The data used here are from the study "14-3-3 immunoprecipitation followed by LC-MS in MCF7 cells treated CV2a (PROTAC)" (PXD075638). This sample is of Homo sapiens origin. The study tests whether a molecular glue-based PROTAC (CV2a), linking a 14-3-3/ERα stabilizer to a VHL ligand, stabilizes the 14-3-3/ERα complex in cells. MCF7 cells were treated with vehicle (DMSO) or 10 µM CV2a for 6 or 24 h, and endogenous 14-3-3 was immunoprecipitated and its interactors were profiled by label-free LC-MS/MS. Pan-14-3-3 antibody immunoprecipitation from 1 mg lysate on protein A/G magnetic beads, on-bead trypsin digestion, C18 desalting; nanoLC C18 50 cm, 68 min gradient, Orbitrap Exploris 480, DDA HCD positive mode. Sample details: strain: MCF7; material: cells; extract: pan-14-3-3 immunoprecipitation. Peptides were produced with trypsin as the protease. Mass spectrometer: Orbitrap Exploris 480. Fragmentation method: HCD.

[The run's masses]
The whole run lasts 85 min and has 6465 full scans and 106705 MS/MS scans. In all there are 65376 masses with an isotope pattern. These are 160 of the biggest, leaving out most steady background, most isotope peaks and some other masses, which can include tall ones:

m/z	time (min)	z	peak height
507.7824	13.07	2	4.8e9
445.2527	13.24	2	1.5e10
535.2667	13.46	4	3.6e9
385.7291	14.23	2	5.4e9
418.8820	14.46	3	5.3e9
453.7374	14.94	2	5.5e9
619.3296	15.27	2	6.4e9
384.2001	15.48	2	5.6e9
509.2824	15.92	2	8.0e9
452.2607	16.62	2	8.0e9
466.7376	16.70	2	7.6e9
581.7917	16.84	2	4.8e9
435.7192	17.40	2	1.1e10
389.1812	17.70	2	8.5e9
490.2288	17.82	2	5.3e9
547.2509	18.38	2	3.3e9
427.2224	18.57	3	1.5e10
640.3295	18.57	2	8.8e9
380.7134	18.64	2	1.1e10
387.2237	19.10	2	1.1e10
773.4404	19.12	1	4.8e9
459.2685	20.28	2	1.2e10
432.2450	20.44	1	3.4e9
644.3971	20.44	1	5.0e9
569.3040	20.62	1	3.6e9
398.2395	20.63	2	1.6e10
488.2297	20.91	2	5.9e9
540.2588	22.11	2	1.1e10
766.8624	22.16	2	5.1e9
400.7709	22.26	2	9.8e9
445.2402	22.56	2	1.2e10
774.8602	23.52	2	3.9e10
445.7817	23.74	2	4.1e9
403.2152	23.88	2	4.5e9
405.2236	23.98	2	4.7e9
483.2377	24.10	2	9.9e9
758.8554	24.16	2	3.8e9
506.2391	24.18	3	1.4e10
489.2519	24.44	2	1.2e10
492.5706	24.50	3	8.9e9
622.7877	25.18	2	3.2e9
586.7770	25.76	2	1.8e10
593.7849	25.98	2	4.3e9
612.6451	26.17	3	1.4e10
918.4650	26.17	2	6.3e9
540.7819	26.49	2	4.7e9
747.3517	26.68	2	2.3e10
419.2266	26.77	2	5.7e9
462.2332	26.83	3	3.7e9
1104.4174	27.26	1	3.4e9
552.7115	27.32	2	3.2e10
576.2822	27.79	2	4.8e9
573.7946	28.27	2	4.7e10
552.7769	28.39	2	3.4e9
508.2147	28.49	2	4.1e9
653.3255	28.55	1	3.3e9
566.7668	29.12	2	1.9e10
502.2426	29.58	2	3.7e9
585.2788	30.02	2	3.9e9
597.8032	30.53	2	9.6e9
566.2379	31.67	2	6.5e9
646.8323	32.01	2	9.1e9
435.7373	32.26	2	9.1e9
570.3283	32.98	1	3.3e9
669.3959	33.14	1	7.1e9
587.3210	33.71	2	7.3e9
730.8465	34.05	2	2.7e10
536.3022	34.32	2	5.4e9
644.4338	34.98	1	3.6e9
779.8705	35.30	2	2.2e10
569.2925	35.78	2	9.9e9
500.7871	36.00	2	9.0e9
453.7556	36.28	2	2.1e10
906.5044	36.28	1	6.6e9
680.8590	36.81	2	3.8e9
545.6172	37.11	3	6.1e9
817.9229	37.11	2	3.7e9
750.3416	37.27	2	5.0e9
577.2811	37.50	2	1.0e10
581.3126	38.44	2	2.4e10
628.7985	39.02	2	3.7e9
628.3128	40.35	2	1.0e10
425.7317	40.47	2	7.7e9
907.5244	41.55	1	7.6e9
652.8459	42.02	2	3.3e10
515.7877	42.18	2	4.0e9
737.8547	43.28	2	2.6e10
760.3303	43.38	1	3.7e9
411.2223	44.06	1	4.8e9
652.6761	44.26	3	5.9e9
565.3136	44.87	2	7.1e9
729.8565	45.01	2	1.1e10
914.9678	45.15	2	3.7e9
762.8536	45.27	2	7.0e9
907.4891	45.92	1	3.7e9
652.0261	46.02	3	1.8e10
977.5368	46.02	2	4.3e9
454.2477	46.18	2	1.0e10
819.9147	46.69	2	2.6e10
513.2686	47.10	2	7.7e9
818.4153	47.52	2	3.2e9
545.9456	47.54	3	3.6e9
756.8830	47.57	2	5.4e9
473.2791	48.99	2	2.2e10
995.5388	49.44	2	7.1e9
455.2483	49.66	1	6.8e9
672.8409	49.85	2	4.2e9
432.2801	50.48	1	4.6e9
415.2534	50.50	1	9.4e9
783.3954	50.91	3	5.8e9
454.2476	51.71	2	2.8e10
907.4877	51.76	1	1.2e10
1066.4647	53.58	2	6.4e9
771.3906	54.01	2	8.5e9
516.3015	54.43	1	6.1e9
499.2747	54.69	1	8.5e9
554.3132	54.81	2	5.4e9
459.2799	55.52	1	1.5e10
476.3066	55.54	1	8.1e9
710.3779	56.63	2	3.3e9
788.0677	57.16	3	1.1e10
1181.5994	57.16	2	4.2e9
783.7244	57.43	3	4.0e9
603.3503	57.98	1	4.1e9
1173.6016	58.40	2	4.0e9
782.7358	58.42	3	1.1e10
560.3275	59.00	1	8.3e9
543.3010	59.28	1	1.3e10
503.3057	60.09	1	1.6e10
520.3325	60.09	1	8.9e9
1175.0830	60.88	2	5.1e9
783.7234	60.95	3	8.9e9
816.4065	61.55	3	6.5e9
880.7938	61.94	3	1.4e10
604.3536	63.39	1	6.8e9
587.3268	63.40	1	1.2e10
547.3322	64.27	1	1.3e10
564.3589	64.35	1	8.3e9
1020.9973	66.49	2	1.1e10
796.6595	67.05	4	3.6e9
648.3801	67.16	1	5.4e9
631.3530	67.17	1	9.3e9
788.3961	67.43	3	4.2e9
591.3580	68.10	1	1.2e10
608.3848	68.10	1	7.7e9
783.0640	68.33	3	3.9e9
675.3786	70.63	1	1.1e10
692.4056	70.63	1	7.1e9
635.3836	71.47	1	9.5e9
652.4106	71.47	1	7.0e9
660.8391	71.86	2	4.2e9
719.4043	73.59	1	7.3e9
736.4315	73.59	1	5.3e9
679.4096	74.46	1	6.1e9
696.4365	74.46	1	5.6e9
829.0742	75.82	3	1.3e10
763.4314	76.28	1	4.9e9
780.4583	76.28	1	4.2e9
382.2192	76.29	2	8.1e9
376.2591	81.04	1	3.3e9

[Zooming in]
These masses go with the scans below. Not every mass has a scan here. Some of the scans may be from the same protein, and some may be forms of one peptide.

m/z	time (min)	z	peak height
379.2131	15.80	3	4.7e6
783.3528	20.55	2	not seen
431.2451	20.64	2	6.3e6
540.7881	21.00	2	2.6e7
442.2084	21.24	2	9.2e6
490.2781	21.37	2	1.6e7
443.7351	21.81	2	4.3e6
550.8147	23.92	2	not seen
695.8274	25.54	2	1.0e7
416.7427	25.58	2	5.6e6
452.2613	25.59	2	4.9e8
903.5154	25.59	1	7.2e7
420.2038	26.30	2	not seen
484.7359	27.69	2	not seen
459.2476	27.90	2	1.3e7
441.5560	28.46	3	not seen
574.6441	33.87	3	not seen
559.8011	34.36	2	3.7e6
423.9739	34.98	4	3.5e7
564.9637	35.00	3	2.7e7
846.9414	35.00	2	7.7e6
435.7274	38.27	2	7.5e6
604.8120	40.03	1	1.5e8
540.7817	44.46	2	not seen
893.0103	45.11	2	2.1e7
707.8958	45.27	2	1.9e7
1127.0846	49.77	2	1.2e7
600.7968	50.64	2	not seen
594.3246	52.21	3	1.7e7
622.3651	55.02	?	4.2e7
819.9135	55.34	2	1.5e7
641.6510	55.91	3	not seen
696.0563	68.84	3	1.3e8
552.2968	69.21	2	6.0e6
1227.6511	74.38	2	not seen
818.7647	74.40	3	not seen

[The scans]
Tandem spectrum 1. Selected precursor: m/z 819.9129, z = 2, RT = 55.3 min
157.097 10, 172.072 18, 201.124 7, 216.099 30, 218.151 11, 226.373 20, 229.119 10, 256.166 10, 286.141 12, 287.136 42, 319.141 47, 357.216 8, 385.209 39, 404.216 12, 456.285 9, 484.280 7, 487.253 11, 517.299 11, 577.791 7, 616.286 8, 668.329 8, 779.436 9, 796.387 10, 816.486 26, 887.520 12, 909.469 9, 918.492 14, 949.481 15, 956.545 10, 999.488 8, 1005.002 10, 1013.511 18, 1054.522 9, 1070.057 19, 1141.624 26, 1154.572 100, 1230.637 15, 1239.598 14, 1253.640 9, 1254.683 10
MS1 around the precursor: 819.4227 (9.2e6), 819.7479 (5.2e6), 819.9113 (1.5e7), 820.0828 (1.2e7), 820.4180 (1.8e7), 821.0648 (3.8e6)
Fragment ions: 816.486 y8 | 887.520 y9 +A | 1054.522 y10 +S[Phospho] | 1239.598 y12 +GQ | 216.099 b2 +SQ | 287.136 b3 +A | 956.545 y10-98 | 1141.624 y12-98 | 668.329 y13-17^2
Call: SQALGQS[Phospho]APSLTASLK (90%)

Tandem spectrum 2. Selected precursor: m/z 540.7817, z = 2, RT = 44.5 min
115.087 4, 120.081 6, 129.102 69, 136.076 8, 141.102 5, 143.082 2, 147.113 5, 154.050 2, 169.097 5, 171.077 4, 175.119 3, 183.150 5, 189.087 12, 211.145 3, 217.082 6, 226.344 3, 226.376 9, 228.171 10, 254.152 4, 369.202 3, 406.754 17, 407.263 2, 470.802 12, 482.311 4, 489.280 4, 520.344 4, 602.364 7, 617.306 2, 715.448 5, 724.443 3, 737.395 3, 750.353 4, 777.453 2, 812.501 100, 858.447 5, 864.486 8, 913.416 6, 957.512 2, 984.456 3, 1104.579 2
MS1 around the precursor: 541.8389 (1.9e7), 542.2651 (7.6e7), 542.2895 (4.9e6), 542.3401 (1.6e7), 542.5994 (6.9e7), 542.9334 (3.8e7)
Fragment ions: 147.113 y1 +K | 407.263 y3 +FI | 777.453 y7 | 864.486 y8 +S | 217.082 b2 +SE | 129.102 y1-18 | 189.087 a2 | 120.081 imm. F
Call: SESGELAFIK (90%)

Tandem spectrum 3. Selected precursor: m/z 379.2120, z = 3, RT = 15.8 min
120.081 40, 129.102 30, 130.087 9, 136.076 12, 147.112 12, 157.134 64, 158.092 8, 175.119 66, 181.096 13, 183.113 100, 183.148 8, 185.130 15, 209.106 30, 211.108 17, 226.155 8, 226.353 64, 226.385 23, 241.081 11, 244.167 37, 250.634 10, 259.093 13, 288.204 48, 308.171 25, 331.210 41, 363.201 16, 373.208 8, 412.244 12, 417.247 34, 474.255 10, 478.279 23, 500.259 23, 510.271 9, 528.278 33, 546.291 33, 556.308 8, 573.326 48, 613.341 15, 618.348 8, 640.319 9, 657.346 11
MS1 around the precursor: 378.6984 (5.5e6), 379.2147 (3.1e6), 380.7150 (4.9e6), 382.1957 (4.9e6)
Fragment ions: 175.119 y1 +R | 363.201 y3 +TS | 500.259 y4 +H | 250.634 y4^2 | 613.341 y5 +L | 412.244 y7^2 +PL | 158.092 y1-17 | 373.208 parent-18^3
Call: QPSPLLHTSR (99%)

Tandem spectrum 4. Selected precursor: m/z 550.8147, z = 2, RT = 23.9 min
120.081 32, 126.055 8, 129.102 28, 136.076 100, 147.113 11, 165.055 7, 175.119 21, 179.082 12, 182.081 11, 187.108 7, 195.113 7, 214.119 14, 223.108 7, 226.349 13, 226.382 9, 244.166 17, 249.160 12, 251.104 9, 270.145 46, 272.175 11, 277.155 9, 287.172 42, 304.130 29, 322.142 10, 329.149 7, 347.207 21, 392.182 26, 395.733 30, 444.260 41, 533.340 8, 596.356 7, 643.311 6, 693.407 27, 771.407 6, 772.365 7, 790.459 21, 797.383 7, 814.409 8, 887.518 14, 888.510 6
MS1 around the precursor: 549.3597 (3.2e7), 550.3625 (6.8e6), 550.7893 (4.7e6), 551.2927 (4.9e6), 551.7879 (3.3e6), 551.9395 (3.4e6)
Fragment ions: 175.119 y1 +R | 596.356 y5 | 693.407 y6 +P | 347.207 y6^2 | 790.459 y7 +P | 395.733 y7^2 | 887.518 y8 +P | 444.260 y8^2 | 214.119 b2 +VN
Call: VNPPPPPQVR (99%)

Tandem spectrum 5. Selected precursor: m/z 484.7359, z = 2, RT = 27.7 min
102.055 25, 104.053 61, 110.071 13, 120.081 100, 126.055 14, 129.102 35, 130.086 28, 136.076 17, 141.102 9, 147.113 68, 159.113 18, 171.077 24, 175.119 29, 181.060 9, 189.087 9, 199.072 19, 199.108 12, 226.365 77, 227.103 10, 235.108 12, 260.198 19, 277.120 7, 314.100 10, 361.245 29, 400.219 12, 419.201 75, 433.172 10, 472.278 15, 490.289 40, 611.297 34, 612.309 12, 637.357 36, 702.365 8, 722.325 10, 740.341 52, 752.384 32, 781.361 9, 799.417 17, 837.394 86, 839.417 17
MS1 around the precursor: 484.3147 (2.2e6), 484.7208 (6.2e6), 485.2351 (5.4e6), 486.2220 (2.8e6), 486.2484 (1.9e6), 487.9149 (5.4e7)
Fragment ions: 147.113 y1 +K | 260.198 y2 +I | 361.245 y3 +T | 490.289 y4 +E | 637.357 y5 +F | 752.384 y6 +D | 839.417 y7 +S | 129.102 y1-18 | 130.086 y1-17 | 472.278 y4-18 | 199.072 b2-18 | 314.100 b3-18 | 102.055 a1 | 189.087 a2 | 120.081 imm. F
Call: ESDFETIK (90%)

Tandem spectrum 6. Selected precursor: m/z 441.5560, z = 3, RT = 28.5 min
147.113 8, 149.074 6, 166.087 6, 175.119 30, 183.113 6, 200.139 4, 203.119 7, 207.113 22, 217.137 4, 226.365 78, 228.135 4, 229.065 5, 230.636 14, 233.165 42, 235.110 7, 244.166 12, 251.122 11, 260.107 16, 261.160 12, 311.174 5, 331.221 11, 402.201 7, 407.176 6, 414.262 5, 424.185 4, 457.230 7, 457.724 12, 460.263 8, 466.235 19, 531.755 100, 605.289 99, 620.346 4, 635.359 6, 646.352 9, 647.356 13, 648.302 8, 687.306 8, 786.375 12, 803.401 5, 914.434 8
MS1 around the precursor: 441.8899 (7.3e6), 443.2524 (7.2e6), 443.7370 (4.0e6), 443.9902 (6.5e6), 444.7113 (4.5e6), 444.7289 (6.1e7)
Fragment ions: 175.119 y1 +R | 331.221 y2 +R | 460.263 y3 +E | 230.636 y3^2 | 803.401 y6 +VED | 402.201 y6^2 | 466.235 y7^2 +Q | 531.755 y8^2 +M | 605.289 y9^2 +F | 261.160 b2 +IF | 687.306 y5-17 | 786.375 y6-17 | 914.434 y7-17 | 457.230 y7-18^2 | 457.724 y7-17^2 | 233.165 a2 | 200.139 internal-QV-28 | 228.135 internal-QV | 260.107 internal-MQ | 407.176 internal-FMQ
Call: IFMQVEDERR (99%)

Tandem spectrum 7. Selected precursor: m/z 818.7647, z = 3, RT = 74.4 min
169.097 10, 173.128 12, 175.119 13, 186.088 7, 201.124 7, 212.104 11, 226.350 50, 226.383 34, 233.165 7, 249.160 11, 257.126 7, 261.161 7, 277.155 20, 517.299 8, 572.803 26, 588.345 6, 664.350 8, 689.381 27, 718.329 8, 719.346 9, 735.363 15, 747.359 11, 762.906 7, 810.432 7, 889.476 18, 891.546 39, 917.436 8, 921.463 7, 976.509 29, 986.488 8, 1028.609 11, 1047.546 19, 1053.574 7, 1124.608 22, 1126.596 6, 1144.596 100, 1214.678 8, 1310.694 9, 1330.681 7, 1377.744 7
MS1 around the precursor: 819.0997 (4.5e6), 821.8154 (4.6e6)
Fragment ions: 175.119 y1 +R | 588.345 y5 | 889.476 y8 +AET | 976.509 y9 +S | 1047.546 y10 +A | 1144.596 y11 +P | 572.803 y11^2 | 1330.681 y12 +W | 277.155 b2 +YL | 1053.574 b10 | 1124.608 b11 +A | 1310.694 b12 +W | 1126.596 y11-18 | 249.160 a2 | 169.097 internal-PA | 186.088 internal-GQ | 212.104 internal-PN | 257.126 internal-AGQ
Call: YLLPNPVAGQAWPASAETSNLVR (90%)

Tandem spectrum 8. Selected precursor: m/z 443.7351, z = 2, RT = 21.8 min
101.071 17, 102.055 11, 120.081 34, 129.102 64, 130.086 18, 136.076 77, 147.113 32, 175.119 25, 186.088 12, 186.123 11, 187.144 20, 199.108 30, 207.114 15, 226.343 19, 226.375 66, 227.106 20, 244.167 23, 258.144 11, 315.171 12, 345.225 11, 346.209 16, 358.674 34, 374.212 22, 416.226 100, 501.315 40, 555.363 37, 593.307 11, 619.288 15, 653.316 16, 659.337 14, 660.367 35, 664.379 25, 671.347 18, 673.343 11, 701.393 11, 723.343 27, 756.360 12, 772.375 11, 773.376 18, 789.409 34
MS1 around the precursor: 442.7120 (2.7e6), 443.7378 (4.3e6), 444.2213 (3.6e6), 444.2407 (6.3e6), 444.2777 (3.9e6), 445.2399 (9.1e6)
Fragment ions: 147.113 y1 +K | 346.209 y3 +AQ | 660.367 y6 +NTV | 789.409 y7 +E | 227.106 b2 +PE | 129.102 y1-18 | 130.086 y1-17 | 258.144 y2-17 | 772.375 y7-17 | 199.108 a2 | 101.071 imm. Q | 102.055 imm. E
Call: PENTVAQK (98%)

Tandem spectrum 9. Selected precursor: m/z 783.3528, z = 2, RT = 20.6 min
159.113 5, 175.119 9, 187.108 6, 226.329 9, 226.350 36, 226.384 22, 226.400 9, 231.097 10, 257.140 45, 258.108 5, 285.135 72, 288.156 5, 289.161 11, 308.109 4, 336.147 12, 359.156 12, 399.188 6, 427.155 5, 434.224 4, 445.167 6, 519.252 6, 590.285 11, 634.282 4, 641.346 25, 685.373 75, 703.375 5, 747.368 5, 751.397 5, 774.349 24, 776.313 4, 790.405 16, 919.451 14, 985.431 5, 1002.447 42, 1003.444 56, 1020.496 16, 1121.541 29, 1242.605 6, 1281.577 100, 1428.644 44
Fragment ions: 175.119 y1 +R | 289.161 y2 +N | 519.252 y4 +TE | 590.285 y5 +A | 703.375 y6 +I | 790.405 y7 +S | 919.451 y8 +E | 1020.496 y9 +T | 1121.541 y10 +T | 1281.577 y11 +C[Carbamidomethyl] | 1428.644 y12 +F | 285.135 b2 +HF | 445.167 b3 +C[Carbamidomethyl] | 427.155 b3-18 | 257.140 a2 | 774.349 parent-18^2 | 231.097 internal-TE | 308.109 internal-FC[Carbamidomethyl]
Call: HFC[Carbamidomethyl]TTESIATENR (99%)

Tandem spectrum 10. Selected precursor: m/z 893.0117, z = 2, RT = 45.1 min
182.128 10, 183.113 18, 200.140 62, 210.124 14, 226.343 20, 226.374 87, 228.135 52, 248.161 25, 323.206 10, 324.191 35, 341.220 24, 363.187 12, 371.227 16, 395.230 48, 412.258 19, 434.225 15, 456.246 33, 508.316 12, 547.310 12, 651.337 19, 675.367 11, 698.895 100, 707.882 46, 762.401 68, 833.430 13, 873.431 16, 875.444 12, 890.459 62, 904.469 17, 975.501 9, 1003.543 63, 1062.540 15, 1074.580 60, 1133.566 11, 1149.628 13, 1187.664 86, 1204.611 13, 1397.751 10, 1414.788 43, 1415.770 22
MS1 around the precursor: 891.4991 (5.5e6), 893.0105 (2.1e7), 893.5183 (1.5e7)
Fragment ions: 248.161 y2 +TK | 363.187 y3 +D | 434.225 y4 +A | 547.310 y5 +L | 675.367 y6 +Q | 762.401 y7 +S | 890.459 y8 +Q | 1003.543 y9 +L | 1074.580 y10 +A | 1187.664 y11 +L | 1414.788 y13 +QV | 371.227 b3 +LEK | 873.431 y8-17 | 698.895 y13-18^2 | 200.140 internal-QV-28 | 228.135 internal-QV | 341.220 internal-QVL | 412.258 internal-QVLA
Call: LEKQVLALQSQLADTK (99%)

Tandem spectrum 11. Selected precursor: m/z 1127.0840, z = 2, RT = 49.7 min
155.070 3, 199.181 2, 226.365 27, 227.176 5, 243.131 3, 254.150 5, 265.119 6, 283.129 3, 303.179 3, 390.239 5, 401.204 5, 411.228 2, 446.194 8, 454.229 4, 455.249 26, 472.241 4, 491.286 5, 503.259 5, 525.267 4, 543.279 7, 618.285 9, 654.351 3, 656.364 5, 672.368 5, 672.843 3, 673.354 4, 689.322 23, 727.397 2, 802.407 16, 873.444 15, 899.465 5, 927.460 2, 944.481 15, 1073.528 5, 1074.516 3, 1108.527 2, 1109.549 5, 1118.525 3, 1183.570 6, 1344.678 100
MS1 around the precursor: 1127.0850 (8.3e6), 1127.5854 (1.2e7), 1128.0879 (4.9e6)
Fragment ions: no ion series assigned
Call: not identified

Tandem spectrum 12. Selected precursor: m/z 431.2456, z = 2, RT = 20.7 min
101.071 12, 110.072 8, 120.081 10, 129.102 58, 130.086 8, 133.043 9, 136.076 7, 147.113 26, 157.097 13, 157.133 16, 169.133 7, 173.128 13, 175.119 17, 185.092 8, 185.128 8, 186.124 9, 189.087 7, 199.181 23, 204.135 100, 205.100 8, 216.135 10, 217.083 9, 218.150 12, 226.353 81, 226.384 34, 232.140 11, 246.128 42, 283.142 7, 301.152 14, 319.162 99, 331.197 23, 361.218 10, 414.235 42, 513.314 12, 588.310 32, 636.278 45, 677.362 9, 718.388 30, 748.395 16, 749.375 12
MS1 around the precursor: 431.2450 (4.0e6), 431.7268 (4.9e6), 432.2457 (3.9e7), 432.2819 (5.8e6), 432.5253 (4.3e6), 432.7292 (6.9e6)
Fragment ions: 147.113 y1 +K | 331.197 y3 +PS | 677.362 y6 +QAF | 748.395 y7 +A | 185.128 b2 +IA | 129.102 y1-18 | 130.086 y1-17 | 216.135 y2-18 | 157.133 a2 | 101.071 imm. Q | 120.081 imm. F
Call: IAQAFPSK (90%)

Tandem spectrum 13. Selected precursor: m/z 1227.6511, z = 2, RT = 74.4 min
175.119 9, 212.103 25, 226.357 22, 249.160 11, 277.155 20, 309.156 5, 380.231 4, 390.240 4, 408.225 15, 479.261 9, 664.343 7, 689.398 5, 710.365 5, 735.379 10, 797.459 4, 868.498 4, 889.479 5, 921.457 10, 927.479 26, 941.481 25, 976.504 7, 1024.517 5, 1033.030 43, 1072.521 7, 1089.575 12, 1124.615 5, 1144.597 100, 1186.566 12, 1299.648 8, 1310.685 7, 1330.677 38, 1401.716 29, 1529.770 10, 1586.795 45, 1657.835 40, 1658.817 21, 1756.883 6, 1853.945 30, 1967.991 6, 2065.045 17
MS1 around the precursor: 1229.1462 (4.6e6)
The same neutral mass as scan 7, at another charge and at about the same time. Shared peaks include that scan's b2, b11, b12, y1, y8, y9, y11 and y12.
Fragment ions: 175.119 y1 +R | 689.398 y6 | 889.479 y8 +AE | 976.504 y9 +S | 1144.597 y11 +PA | 1330.677 y12 +W | 1401.716 y13 +A | 1529.770 y14 +Q | 1586.795 y15 +G | 1657.835 y16 +A | 1756.883 y17 +V | 1853.945 y18 +P | 927.479 y18^2 | 1967.991 y19 +N | 2065.045 y20 +P | 1033.030 y20^2 | 1089.575 y21^2 +L | 277.155 b2 +YL | 390.240 b3 +L | 797.459 b7 | 868.498 b8 +A | 1124.615 b11 +GQA | 1310.685 b12 +W | 1024.517 y20-17^2 | 249.160 a2 | 212.103 internal-PN | 309.156 internal-PNP | 408.225 internal-PNPV | 479.261 internal-PNPVA
Call: YLLPNPVAGQAWPASAETSNLVR (90%)

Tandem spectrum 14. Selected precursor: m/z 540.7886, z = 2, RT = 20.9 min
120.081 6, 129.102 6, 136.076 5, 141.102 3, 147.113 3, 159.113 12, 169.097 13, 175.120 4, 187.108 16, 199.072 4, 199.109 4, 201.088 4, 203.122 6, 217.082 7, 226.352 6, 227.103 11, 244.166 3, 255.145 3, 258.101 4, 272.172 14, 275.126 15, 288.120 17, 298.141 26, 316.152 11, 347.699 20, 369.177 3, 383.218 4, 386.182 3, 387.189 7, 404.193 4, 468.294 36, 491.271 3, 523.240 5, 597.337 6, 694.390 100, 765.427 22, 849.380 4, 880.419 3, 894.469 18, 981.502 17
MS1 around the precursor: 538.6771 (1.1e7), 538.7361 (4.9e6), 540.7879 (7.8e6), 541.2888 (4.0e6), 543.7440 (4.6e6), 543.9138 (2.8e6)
Fragment ions: 175.120 y1 +R | 272.172 y2 +P | 468.294 y4 +PV | 597.337 y5 +E | 694.390 y6 +P | 347.699 y6^2 | 765.427 y7 +A | 383.218 y7^2 | 894.469 y8 +E | 981.502 y9 +S | 187.108 b2 +VS | 316.152 b3 +E | 387.189 b4 +A | 255.145 y2-17 | 169.097 b2-18 | 298.141 b3-18 | 369.177 b4-18 | 159.113 a2 | 199.072 internal-SE-18 | 199.109 internal-PE-28 | 201.088 internal-EA | 217.082 internal-SE | 227.103 internal-PE | 288.120 internal-SEA
Call: VSEAPEPVPR (99%)

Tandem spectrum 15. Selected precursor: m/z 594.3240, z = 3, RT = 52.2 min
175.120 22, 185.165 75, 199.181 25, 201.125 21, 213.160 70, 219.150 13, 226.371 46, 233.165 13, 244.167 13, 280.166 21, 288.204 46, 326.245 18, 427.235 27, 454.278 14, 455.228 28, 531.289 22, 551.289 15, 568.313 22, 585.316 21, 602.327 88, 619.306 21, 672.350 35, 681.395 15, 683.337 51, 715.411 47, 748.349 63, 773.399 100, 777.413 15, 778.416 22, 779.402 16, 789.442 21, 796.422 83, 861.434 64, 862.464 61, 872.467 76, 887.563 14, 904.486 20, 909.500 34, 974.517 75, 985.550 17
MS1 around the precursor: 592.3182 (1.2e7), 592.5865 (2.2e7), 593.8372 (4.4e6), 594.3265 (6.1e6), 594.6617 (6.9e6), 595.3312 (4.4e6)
Fragment ions: 454.278 y4 | 585.316 y5 +M | 672.350 y6 +S | 773.399 y7 +T | 872.467 y8 +V | 985.550 y9 +L | 683.337 b6 | 796.422 b7 +L | 909.500 b8 +L | 551.289 b5-18 | 778.416 b7-18 | 779.402 b7-17 | 201.125 a2 | 326.245 internal-LLV | 455.228 internal-KPDN
Call: DLKPDNLLVTSMGHIK (90%)

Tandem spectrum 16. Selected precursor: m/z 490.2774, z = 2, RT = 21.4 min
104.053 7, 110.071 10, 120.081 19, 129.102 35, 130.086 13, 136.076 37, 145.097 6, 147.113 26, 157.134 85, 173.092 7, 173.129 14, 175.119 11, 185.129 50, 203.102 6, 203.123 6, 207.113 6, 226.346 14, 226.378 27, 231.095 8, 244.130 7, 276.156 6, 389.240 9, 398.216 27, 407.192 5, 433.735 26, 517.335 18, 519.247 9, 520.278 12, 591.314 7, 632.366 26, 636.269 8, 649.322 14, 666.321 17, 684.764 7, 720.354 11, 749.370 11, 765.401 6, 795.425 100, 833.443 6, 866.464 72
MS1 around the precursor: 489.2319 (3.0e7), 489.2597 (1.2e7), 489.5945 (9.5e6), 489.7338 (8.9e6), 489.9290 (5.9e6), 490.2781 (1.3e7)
Fragment ions: 147.113 y1 +K | 276.156 y2 +E | 389.240 y3 +L | 517.335 y4 +K | 632.366 y5 +D | 795.425 y6 +Y | 398.216 y6^2 | 866.464 y7 +A | 433.735 y7^2 | 185.129 b2 +LA | 591.314 b5 +YDK | 833.443 b7 +LE | 129.102 y1-18 | 130.086 y1-17 | 157.134 a2 | 244.130 internal-DK | 407.192 internal-YDK | 520.278 internal-YDKL | 136.076 imm. Y
Call: LAYDKLEK (99%)

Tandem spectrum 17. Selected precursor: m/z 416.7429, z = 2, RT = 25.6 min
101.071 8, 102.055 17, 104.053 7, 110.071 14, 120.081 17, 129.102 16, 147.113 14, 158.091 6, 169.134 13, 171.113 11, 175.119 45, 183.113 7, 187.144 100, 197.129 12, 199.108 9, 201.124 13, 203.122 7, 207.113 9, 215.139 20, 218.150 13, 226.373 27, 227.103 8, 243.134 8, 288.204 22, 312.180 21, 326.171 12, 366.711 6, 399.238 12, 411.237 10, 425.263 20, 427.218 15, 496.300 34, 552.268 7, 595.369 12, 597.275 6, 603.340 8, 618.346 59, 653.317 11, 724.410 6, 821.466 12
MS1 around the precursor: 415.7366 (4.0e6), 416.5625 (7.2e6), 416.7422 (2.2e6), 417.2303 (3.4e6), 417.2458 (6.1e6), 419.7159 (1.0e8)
Fragment ions: 147.113 y1 +K | 218.150 y2 +A | 618.346 y6 | 215.139 b2 +TI | 129.102 y1-18 | 201.124 y2-17 | 197.129 b2-18 | 187.144 a2 | 102.055 imm. E
Call: TISALEAK (30%); else another sequence or form (70%)

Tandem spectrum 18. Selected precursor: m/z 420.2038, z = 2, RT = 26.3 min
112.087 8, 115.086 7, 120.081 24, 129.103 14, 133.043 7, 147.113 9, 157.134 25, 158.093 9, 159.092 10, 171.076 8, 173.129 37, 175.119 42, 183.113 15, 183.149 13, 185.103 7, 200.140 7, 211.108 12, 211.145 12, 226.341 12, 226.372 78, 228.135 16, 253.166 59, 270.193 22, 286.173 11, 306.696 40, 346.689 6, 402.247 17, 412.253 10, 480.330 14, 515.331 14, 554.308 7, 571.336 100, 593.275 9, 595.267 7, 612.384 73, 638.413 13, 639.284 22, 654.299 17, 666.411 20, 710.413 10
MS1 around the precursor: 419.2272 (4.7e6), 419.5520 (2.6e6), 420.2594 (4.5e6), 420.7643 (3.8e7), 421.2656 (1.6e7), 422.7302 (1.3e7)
Fragment ions: 147.113 y1 +K | 639.284 y5 | 129.103 y1-18 | 183.113 b2-18 | 173.129 a2
Call: SLMETMK (90%)

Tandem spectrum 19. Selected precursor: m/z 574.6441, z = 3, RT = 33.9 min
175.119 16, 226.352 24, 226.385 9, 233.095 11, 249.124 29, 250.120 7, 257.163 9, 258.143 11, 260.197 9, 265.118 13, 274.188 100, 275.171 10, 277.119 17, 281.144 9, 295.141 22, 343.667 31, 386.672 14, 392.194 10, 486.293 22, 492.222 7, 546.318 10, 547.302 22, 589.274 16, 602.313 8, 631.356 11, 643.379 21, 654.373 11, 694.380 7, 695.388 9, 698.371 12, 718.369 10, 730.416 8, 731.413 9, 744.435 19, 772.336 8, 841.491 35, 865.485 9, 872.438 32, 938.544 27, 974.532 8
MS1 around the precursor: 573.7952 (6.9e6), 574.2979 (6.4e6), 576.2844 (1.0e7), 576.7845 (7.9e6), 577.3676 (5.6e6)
Fragment ions: 175.119 y1 +R | 631.356 y7 | 744.435 y8 +L | 841.491 y9 +P | 938.544 y10 +P | 492.222 b4 | 589.274 b5 +P | 295.141 b5^2 | 343.667 b6^2 +P | 392.194 b7^2 +P
Call: EHQPPPPPPLGGTLGAR picked at isotope +1 (99%)

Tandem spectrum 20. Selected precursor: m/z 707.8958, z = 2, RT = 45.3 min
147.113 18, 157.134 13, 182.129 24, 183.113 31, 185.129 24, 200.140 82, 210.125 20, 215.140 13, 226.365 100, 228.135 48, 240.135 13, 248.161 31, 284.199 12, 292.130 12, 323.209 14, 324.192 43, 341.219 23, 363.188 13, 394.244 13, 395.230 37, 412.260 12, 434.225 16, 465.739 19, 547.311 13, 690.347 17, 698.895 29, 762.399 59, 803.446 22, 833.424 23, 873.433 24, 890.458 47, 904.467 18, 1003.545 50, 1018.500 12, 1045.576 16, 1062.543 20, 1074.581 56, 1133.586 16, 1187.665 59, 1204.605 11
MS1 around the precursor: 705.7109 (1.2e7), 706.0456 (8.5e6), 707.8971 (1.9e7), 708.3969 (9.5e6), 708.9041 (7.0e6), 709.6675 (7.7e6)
Relative to scan 10, this peptide measures about 370.23 Da lighter. Shared peaks include scan 10's y3, y4, y5, y7, y8, y9, y10 and y11.
Fragment ions: 147.113 y1 +K | 248.161 y2 +T | 363.188 y3 +D | 434.225 y4 +A | 547.311 y5 +L | 762.399 y7 +SQ | 890.458 y8 +Q | 1003.545 y9 +L | 1074.581 y10 +A | 1187.665 y11 +L | 228.135 b2 +QV | 341.219 b3 +L | 412.260 b4 +A | 873.433 y8-17 | 210.125 b2-18 | 323.209 b3-18 | 324.192 b3-17 | 394.244 b4-18 | 395.230 b4-17 | 200.140 a2 | 698.895 parent-18^2 | 157.134 internal-LA-28 | 185.129 internal-LA | 284.199 internal-VLA
Call: QVLALQSQLADTK (90%)

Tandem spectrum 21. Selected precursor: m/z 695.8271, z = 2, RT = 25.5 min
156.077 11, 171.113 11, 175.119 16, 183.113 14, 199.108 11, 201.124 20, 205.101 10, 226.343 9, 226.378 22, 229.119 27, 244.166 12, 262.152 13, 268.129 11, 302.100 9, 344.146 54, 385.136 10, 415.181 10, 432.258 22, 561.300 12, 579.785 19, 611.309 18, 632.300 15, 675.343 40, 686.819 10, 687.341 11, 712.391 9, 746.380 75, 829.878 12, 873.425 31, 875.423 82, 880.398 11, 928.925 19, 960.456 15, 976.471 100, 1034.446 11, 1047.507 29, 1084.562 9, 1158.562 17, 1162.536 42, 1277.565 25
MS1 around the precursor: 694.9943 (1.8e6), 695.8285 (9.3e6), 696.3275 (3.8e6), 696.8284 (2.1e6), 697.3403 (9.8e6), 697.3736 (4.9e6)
Fragment ions: 175.119 y1 +R | 262.152 y2 +S | 432.258 y4 +GL | 561.300 y5 +E | 675.343 y6 +N | 746.380 y7 +A | 875.423 y8 +E | 976.471 y9 +T | 1047.507 y10 +A | 1162.536 y11 +D | 1277.565 y12 +D | 229.119 b2 +LD | 344.146 b3 +D | 415.181 b4 +A | 201.124 a2 | 686.819 parent-18^2 | 171.113 internal-GL | 302.100 internal-DDA
Call: LDDATEANEGLSR (99%)

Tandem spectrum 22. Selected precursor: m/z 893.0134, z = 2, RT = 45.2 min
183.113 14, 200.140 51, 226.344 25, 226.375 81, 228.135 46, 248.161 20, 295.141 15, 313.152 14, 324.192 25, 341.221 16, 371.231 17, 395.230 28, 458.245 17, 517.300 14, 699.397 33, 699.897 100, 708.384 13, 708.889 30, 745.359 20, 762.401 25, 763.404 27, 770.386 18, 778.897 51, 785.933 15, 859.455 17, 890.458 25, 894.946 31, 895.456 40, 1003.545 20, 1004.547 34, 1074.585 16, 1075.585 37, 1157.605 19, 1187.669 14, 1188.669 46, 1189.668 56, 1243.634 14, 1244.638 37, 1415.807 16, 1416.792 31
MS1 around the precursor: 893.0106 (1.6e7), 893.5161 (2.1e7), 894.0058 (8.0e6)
The same precursor as scan 10 and at about the same time. Recurring here: scan 10's b3, y2, y7, y8, y9, y10 and y11.
Fragment ions: 248.161 y2 +TK | 762.401 y7 | 890.458 y8 +Q | 1003.545 y9 +L | 1074.585 y10 +A | 1187.669 y11 +L | 371.231 b3 +LEK
Call: LEKQVLALQSQLADTK (85%); else another sequence or form (15%)

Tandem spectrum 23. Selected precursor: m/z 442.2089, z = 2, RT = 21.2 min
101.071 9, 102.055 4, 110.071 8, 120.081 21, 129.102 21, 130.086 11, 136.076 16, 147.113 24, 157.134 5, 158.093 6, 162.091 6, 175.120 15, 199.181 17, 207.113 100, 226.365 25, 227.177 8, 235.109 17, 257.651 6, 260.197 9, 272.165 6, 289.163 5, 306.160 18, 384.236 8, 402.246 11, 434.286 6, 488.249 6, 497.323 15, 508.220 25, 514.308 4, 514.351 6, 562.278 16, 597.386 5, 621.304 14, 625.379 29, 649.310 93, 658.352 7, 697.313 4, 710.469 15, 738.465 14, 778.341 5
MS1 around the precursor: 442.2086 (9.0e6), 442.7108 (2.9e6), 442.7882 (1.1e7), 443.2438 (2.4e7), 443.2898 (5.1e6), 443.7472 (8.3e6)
Fragment ions: 175.120 y1 +R | 289.163 y2 +N | 402.246 y3 +L | 562.278 y4 +C[Carbamidomethyl] | 649.310 y5 +S | 235.109 b2 +SF | 158.093 y1-17 | 384.236 y3-18 | 207.113 a2 | 120.081 imm. F
Call: SFSC[Carbamidomethyl]LNR (98%)

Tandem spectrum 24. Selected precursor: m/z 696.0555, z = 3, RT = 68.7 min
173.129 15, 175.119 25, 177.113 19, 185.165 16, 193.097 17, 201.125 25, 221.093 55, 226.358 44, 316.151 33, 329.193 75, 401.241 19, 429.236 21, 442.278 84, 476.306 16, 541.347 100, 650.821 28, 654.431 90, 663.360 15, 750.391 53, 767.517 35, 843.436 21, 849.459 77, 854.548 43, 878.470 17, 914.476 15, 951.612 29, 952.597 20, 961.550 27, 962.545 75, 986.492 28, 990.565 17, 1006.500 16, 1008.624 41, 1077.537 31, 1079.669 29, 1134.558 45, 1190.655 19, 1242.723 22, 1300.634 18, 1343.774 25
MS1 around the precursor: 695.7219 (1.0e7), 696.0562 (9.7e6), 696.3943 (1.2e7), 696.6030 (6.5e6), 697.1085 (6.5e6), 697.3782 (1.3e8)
Fragment ions: no ion series assigned
Call: unidentified
Part of the spectrum fits: YGASLLHTYAGPSLLVLGPR (3+), giving 175.119 y1 | 221.093 b2 | 329.193 y3 | 442.278 y4 | 541.347 y5 | 654.431 y6 | 767.517 y7 | 843.436 b8 | 854.548 y8 | 1006.500 b9 | 1008.624 y10 | 1077.537 b10 | 1134.558 b11 | 1242.723 y12 | 1343.774 y13

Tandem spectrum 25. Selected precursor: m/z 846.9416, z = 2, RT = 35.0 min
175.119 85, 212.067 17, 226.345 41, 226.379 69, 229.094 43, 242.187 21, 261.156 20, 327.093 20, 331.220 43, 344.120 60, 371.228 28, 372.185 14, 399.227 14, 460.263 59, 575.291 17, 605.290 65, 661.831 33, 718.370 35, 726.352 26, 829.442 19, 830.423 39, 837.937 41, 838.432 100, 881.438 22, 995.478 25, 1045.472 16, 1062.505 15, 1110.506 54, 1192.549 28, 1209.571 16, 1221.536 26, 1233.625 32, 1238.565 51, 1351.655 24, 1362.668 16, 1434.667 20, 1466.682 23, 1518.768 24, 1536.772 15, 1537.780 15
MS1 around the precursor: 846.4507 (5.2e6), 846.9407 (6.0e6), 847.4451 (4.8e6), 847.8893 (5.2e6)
Relative to scan 6, this peptide measures about 370.22 Da heavier. Recurring here: scan 6's y1, y2, y3 and y9^2.
Fragment ions: 175.119 y1 +R | 331.220 y2 +R | 460.263 y3 +E | 575.291 y4 +D | 1062.505 y8 | 1209.571 y9 +F | 605.290 y9^2 | 661.831 y10^2 +I | 726.352 y11^2 +E | 242.187 b2 +LK | 371.228 b3 +E | 1233.625 b10 | 1362.668 b11 +E | 1518.768 b12 +R | 1045.472 y8-17 | 1192.549 y9-17 | 1434.667 y11-17 | 837.937 parent-18^2 | 838.432 parent-17^2
Call: LKEIFMQVEDERR (99%)
Probably mixed in: NNDLQDNYLSEQNK (2+), giving 229.094 b2 | 261.156 y2 | 344.120 b3 | 718.370 y6 | 881.438 y7 | 995.478 y8 | 1110.506 y9 | 1238.565 y10 | 1351.655 y11 | 1466.682 y12

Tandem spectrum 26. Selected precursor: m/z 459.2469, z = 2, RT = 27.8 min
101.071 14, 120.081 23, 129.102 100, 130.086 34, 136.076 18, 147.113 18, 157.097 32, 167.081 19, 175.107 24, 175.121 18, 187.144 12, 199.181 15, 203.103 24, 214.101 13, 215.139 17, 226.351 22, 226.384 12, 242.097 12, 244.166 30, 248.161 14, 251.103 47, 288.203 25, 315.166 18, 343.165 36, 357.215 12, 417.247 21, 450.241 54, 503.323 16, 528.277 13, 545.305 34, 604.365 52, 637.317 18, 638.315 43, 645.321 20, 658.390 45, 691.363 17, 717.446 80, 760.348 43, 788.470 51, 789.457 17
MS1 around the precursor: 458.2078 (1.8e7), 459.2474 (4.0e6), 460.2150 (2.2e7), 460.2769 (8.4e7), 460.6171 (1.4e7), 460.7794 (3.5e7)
Fragment ions: 175.121 y1 +R | 288.203 y2 +I | 417.247 y3 +E | 545.305 y4 +Q | 658.390 y5 +L | 528.277 y4-17 | 242.097 b2-18 | 101.071 a1 | 450.241 parent-18^2
Call: QMLQEIR (99%)

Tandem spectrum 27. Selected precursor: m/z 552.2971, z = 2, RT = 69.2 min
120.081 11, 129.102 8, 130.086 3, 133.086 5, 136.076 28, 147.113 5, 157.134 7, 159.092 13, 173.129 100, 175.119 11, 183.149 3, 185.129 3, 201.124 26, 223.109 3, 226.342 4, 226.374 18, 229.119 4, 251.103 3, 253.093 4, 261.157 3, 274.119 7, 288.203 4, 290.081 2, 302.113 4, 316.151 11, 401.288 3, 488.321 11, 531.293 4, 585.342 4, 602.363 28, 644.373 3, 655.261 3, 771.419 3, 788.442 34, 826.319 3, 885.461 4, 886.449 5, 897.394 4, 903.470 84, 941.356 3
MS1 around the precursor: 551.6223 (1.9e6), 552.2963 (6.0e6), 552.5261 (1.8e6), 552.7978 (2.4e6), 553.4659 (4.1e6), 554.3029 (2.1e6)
Fragment ions: 175.119 y1 +R | 288.203 y2 +L | 401.288 y3 +L | 488.321 y4 +S | 602.363 y5 +N | 788.442 y6 +W | 903.470 y7 +D | 201.124 b2 +SL | 316.151 b3 +D | 585.342 y5-17 | 771.419 y6-17 | 885.461 y7-18 | 886.449 y7-17 | 173.129 a2 | 229.119 internal-LD | 274.119 internal-DW-28 | 302.113 internal-DW | 159.092 imm. W
Call: SLDWNSLLR (99%)

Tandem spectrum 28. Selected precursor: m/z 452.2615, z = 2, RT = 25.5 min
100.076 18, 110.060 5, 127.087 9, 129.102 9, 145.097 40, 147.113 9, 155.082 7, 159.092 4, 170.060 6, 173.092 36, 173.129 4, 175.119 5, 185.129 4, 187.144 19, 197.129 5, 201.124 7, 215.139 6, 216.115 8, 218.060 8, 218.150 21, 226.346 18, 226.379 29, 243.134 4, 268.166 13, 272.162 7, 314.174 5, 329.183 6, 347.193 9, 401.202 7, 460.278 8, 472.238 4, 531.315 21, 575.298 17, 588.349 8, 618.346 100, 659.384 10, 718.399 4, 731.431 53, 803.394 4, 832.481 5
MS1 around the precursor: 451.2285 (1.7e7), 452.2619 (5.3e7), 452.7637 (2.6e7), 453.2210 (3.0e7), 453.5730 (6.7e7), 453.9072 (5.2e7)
Fragment ions: 147.113 y1 +K | 218.150 y2 +A | 347.193 y3 +E | 460.278 y4 +L | 531.315 y5 +A | 618.346 y6 +S | 731.431 y7 +I | 832.481 y8 +T | 173.092 b2 +AT | 129.102 y1-18 | 201.124 y2-17 | 329.183 y3-18 | 155.082 b2-18 | 268.166 b3-18 | 145.097 a2 | 185.129 internal-AL | 187.144 internal-TI-28 | 197.129 internal-TI-18 | 215.139 internal-TI | 243.134 internal-LE | 272.162 internal-ISA | 314.174 internal-ALE | 401.202 internal-SALE
Call: ATISALEAK (99%)

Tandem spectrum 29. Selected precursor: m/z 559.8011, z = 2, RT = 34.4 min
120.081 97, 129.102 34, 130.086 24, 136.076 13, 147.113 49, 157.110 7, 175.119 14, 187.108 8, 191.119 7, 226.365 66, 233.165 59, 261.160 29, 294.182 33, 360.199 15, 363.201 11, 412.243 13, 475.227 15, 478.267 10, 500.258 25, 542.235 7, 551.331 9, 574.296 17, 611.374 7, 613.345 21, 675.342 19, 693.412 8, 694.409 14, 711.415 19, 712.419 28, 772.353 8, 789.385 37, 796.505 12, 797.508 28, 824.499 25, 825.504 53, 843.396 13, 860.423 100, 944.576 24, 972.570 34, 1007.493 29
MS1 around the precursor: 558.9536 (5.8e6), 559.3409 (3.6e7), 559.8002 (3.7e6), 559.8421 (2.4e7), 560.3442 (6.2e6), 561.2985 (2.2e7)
Relative to scan 3, this peptide measures about 17.03 Da lighter. The peaks in common include scan 3's y1, y3, y4, y5 and y7^2.
Fragment ions: 175.119 y1 +R | 363.201 y3 +TS | 500.258 y4 +H | 613.345 y5 +L | 412.243 y7^2 +PL | 157.110 y1-18
Call: [Gln->pyro-Glu]-QPSPLLHTSR (90%)

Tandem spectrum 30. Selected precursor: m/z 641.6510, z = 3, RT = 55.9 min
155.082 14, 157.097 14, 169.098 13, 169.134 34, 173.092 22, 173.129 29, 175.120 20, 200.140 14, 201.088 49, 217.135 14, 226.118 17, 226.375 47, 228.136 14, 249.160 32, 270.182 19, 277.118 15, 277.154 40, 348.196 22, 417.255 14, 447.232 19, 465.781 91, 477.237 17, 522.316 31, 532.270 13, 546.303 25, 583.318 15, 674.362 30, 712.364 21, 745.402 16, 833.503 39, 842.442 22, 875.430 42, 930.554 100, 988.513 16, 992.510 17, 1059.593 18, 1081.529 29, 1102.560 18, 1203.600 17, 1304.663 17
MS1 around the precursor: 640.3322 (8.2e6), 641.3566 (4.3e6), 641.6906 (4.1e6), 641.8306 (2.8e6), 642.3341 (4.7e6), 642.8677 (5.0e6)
Fragment ions: 583.318 y5 | 712.364 y6 +E | 875.430 y7 +Y | 988.513 y8 +L | 1102.560 y9 +N | 1203.600 y10 +T | 1304.663 y11 +T | 157.097 b2 +VG | 270.182 b3 +L
Call: VGLMSMTTNLYEGHIEK (99%)
Probably mixed in: EAAGPVGPALEPPTLPLHR (3+), giving 175.120 y1 | 201.088 b2 | 522.316 y4 | 833.503 y7 | 930.554 y8 | 992.510 b11 | 1059.593 y9

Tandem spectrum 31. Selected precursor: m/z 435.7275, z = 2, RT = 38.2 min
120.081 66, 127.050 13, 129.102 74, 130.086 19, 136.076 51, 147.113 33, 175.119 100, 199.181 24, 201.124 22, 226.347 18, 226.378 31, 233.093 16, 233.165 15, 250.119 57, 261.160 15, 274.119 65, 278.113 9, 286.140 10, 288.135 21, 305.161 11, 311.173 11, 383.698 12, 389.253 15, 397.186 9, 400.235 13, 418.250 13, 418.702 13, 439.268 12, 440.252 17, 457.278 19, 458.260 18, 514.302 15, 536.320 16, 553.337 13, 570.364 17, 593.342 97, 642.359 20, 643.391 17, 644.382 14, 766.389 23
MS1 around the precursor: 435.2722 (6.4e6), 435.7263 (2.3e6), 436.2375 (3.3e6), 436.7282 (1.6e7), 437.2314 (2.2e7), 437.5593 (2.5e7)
Fragment ions: 175.119 y1 +R | 389.253 y3 +TI | 536.320 y4 +F | 593.342 y5 +G | 278.113 b2 +NY | 250.119 a2 | 120.081 imm. F | 136.076 imm. Y
Call: NYGFTIR (95%)

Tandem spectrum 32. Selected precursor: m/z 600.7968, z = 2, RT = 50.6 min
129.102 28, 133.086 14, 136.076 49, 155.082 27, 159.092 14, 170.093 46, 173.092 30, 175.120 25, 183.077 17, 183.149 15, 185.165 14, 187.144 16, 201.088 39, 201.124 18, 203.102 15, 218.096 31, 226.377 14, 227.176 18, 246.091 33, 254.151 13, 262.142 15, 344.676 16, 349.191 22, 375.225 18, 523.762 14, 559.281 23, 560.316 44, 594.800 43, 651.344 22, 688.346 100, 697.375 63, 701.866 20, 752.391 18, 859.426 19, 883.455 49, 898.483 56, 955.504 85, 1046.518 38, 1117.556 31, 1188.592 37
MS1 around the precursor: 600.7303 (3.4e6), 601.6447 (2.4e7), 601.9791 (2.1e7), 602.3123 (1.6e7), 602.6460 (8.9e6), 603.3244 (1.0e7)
Fragment ions: 175.120 y1 +R | 688.346 y6 | 344.676 y6^2 | 898.483 y8 +PL | 955.504 y9 +G | 246.091 b2 +NM | 218.096 a2
Call: NMGPLPVDMAR (90%)
Probably mixed in: EAVTTIAAYWHGTQVR (3+), giving 201.088 b2 | 560.316 y5 | 697.375 y6 | 883.455 y7 | 1046.518 y8 | 1117.556 y9 | 1188.592 y10

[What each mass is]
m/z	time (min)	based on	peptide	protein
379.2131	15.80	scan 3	QPSPLLHTSR	MAST4
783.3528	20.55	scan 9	HFC[Carbamidomethyl]TTESIATENR	MAST4
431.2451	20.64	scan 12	IAQAFPSK	MAST4
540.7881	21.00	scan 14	VSEAPEPVPR	MAST4
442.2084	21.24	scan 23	SFSC[Carbamidomethyl]LNR	MAST4
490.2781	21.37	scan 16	LAYDKLEK	MYH10
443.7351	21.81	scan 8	PENTVAQK	MYH10
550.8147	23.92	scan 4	VNPPPPPQVR	LATS1
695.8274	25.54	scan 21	LDDATEANEGLSR	MYH10
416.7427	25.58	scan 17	TISALEAK (only a guess)	MYH10, if the peptide is right
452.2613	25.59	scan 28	ATISALEAK	MYH10
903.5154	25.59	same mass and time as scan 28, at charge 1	ATISALEAK	MYH10
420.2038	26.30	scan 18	SLMETMK	CDK11B (or a close relative)
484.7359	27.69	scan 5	ESDFETIK	MAST4 (or a close relative)
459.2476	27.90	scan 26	QMLQEIR	LATS1
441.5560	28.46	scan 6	IFMQVEDERR	MYH10
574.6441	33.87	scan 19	EHQPPPPPPLGGTLGAR picked at isotope +1	MAST4
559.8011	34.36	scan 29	[Gln->pyro-Glu]-QPSPLLHTSR	MAST4
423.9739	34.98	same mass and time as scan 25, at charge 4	LKEIFMQVEDERR	MYH10
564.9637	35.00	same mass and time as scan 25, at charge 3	LKEIFMQVEDERR	MYH10
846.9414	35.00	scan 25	LKEIFMQVEDERR	MYH10
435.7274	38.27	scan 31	NYGFTIR	MAST4
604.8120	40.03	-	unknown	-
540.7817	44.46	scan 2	SESGELAFIK	MAST4
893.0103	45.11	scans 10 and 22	LEKQVLALQSQLADTK	MYH10
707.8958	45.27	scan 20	QVLALQSQLADTK	MYH10
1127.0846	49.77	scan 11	unknown	-
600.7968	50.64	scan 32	NMGPLPVDMAR	MAST4 (or a close relative)
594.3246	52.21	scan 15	DLKPDNLLVTSMGHIK	MAST4
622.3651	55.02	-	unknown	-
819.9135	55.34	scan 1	SQALGQS[Phospho]APSLTASLK	MAST4
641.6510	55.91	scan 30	VGLMSMTTNLYEGHIEK	MAST4
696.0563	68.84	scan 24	unknown	-
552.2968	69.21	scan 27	SLDWNSLLR	MAST4
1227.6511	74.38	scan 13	YLLPNPVAGQAWPASAETSNLVR	MAST4
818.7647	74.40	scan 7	YLLPNPVAGQAWPASAETSNLVR	MAST4

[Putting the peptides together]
- Scans 1, 2, 3, 5, 7, 9, 12, 13, 14, 15, 19, 23, 27, 29, 30, 31 and 32: 15 peptides of Microtubule-associated serine/threonine-protein kinase 4 (MAST4, O15021). These scans cover residues 5-14, 60-76, 175-197, 200-215, 331-343, 457-466, 567-574, 661-671, 693-708, 717-733, 845-853, 1150-1156, 1273-1289 and 1409-1416 of its 2623 residues. 2 of the peptides could also come from a close relative.
- Scans 4 and 26: 2 peptides of Serine/threonine-protein kinase LATS1 (LATS1, O95835). These scans cover residues 29-35 and 234-243 of its 1130 residues.
- Scans 6, 8, 10, 16, 20, 21, 22, 25 and 28: 8 peptides of Myosin-10 (MYH10, P35580). These scans cover residues 373-380, 1362-1377, 1413-1420, 1814-1822, 1851-1863 and 1907-1919 of its 1976 residues. Scan 17 may belong here too.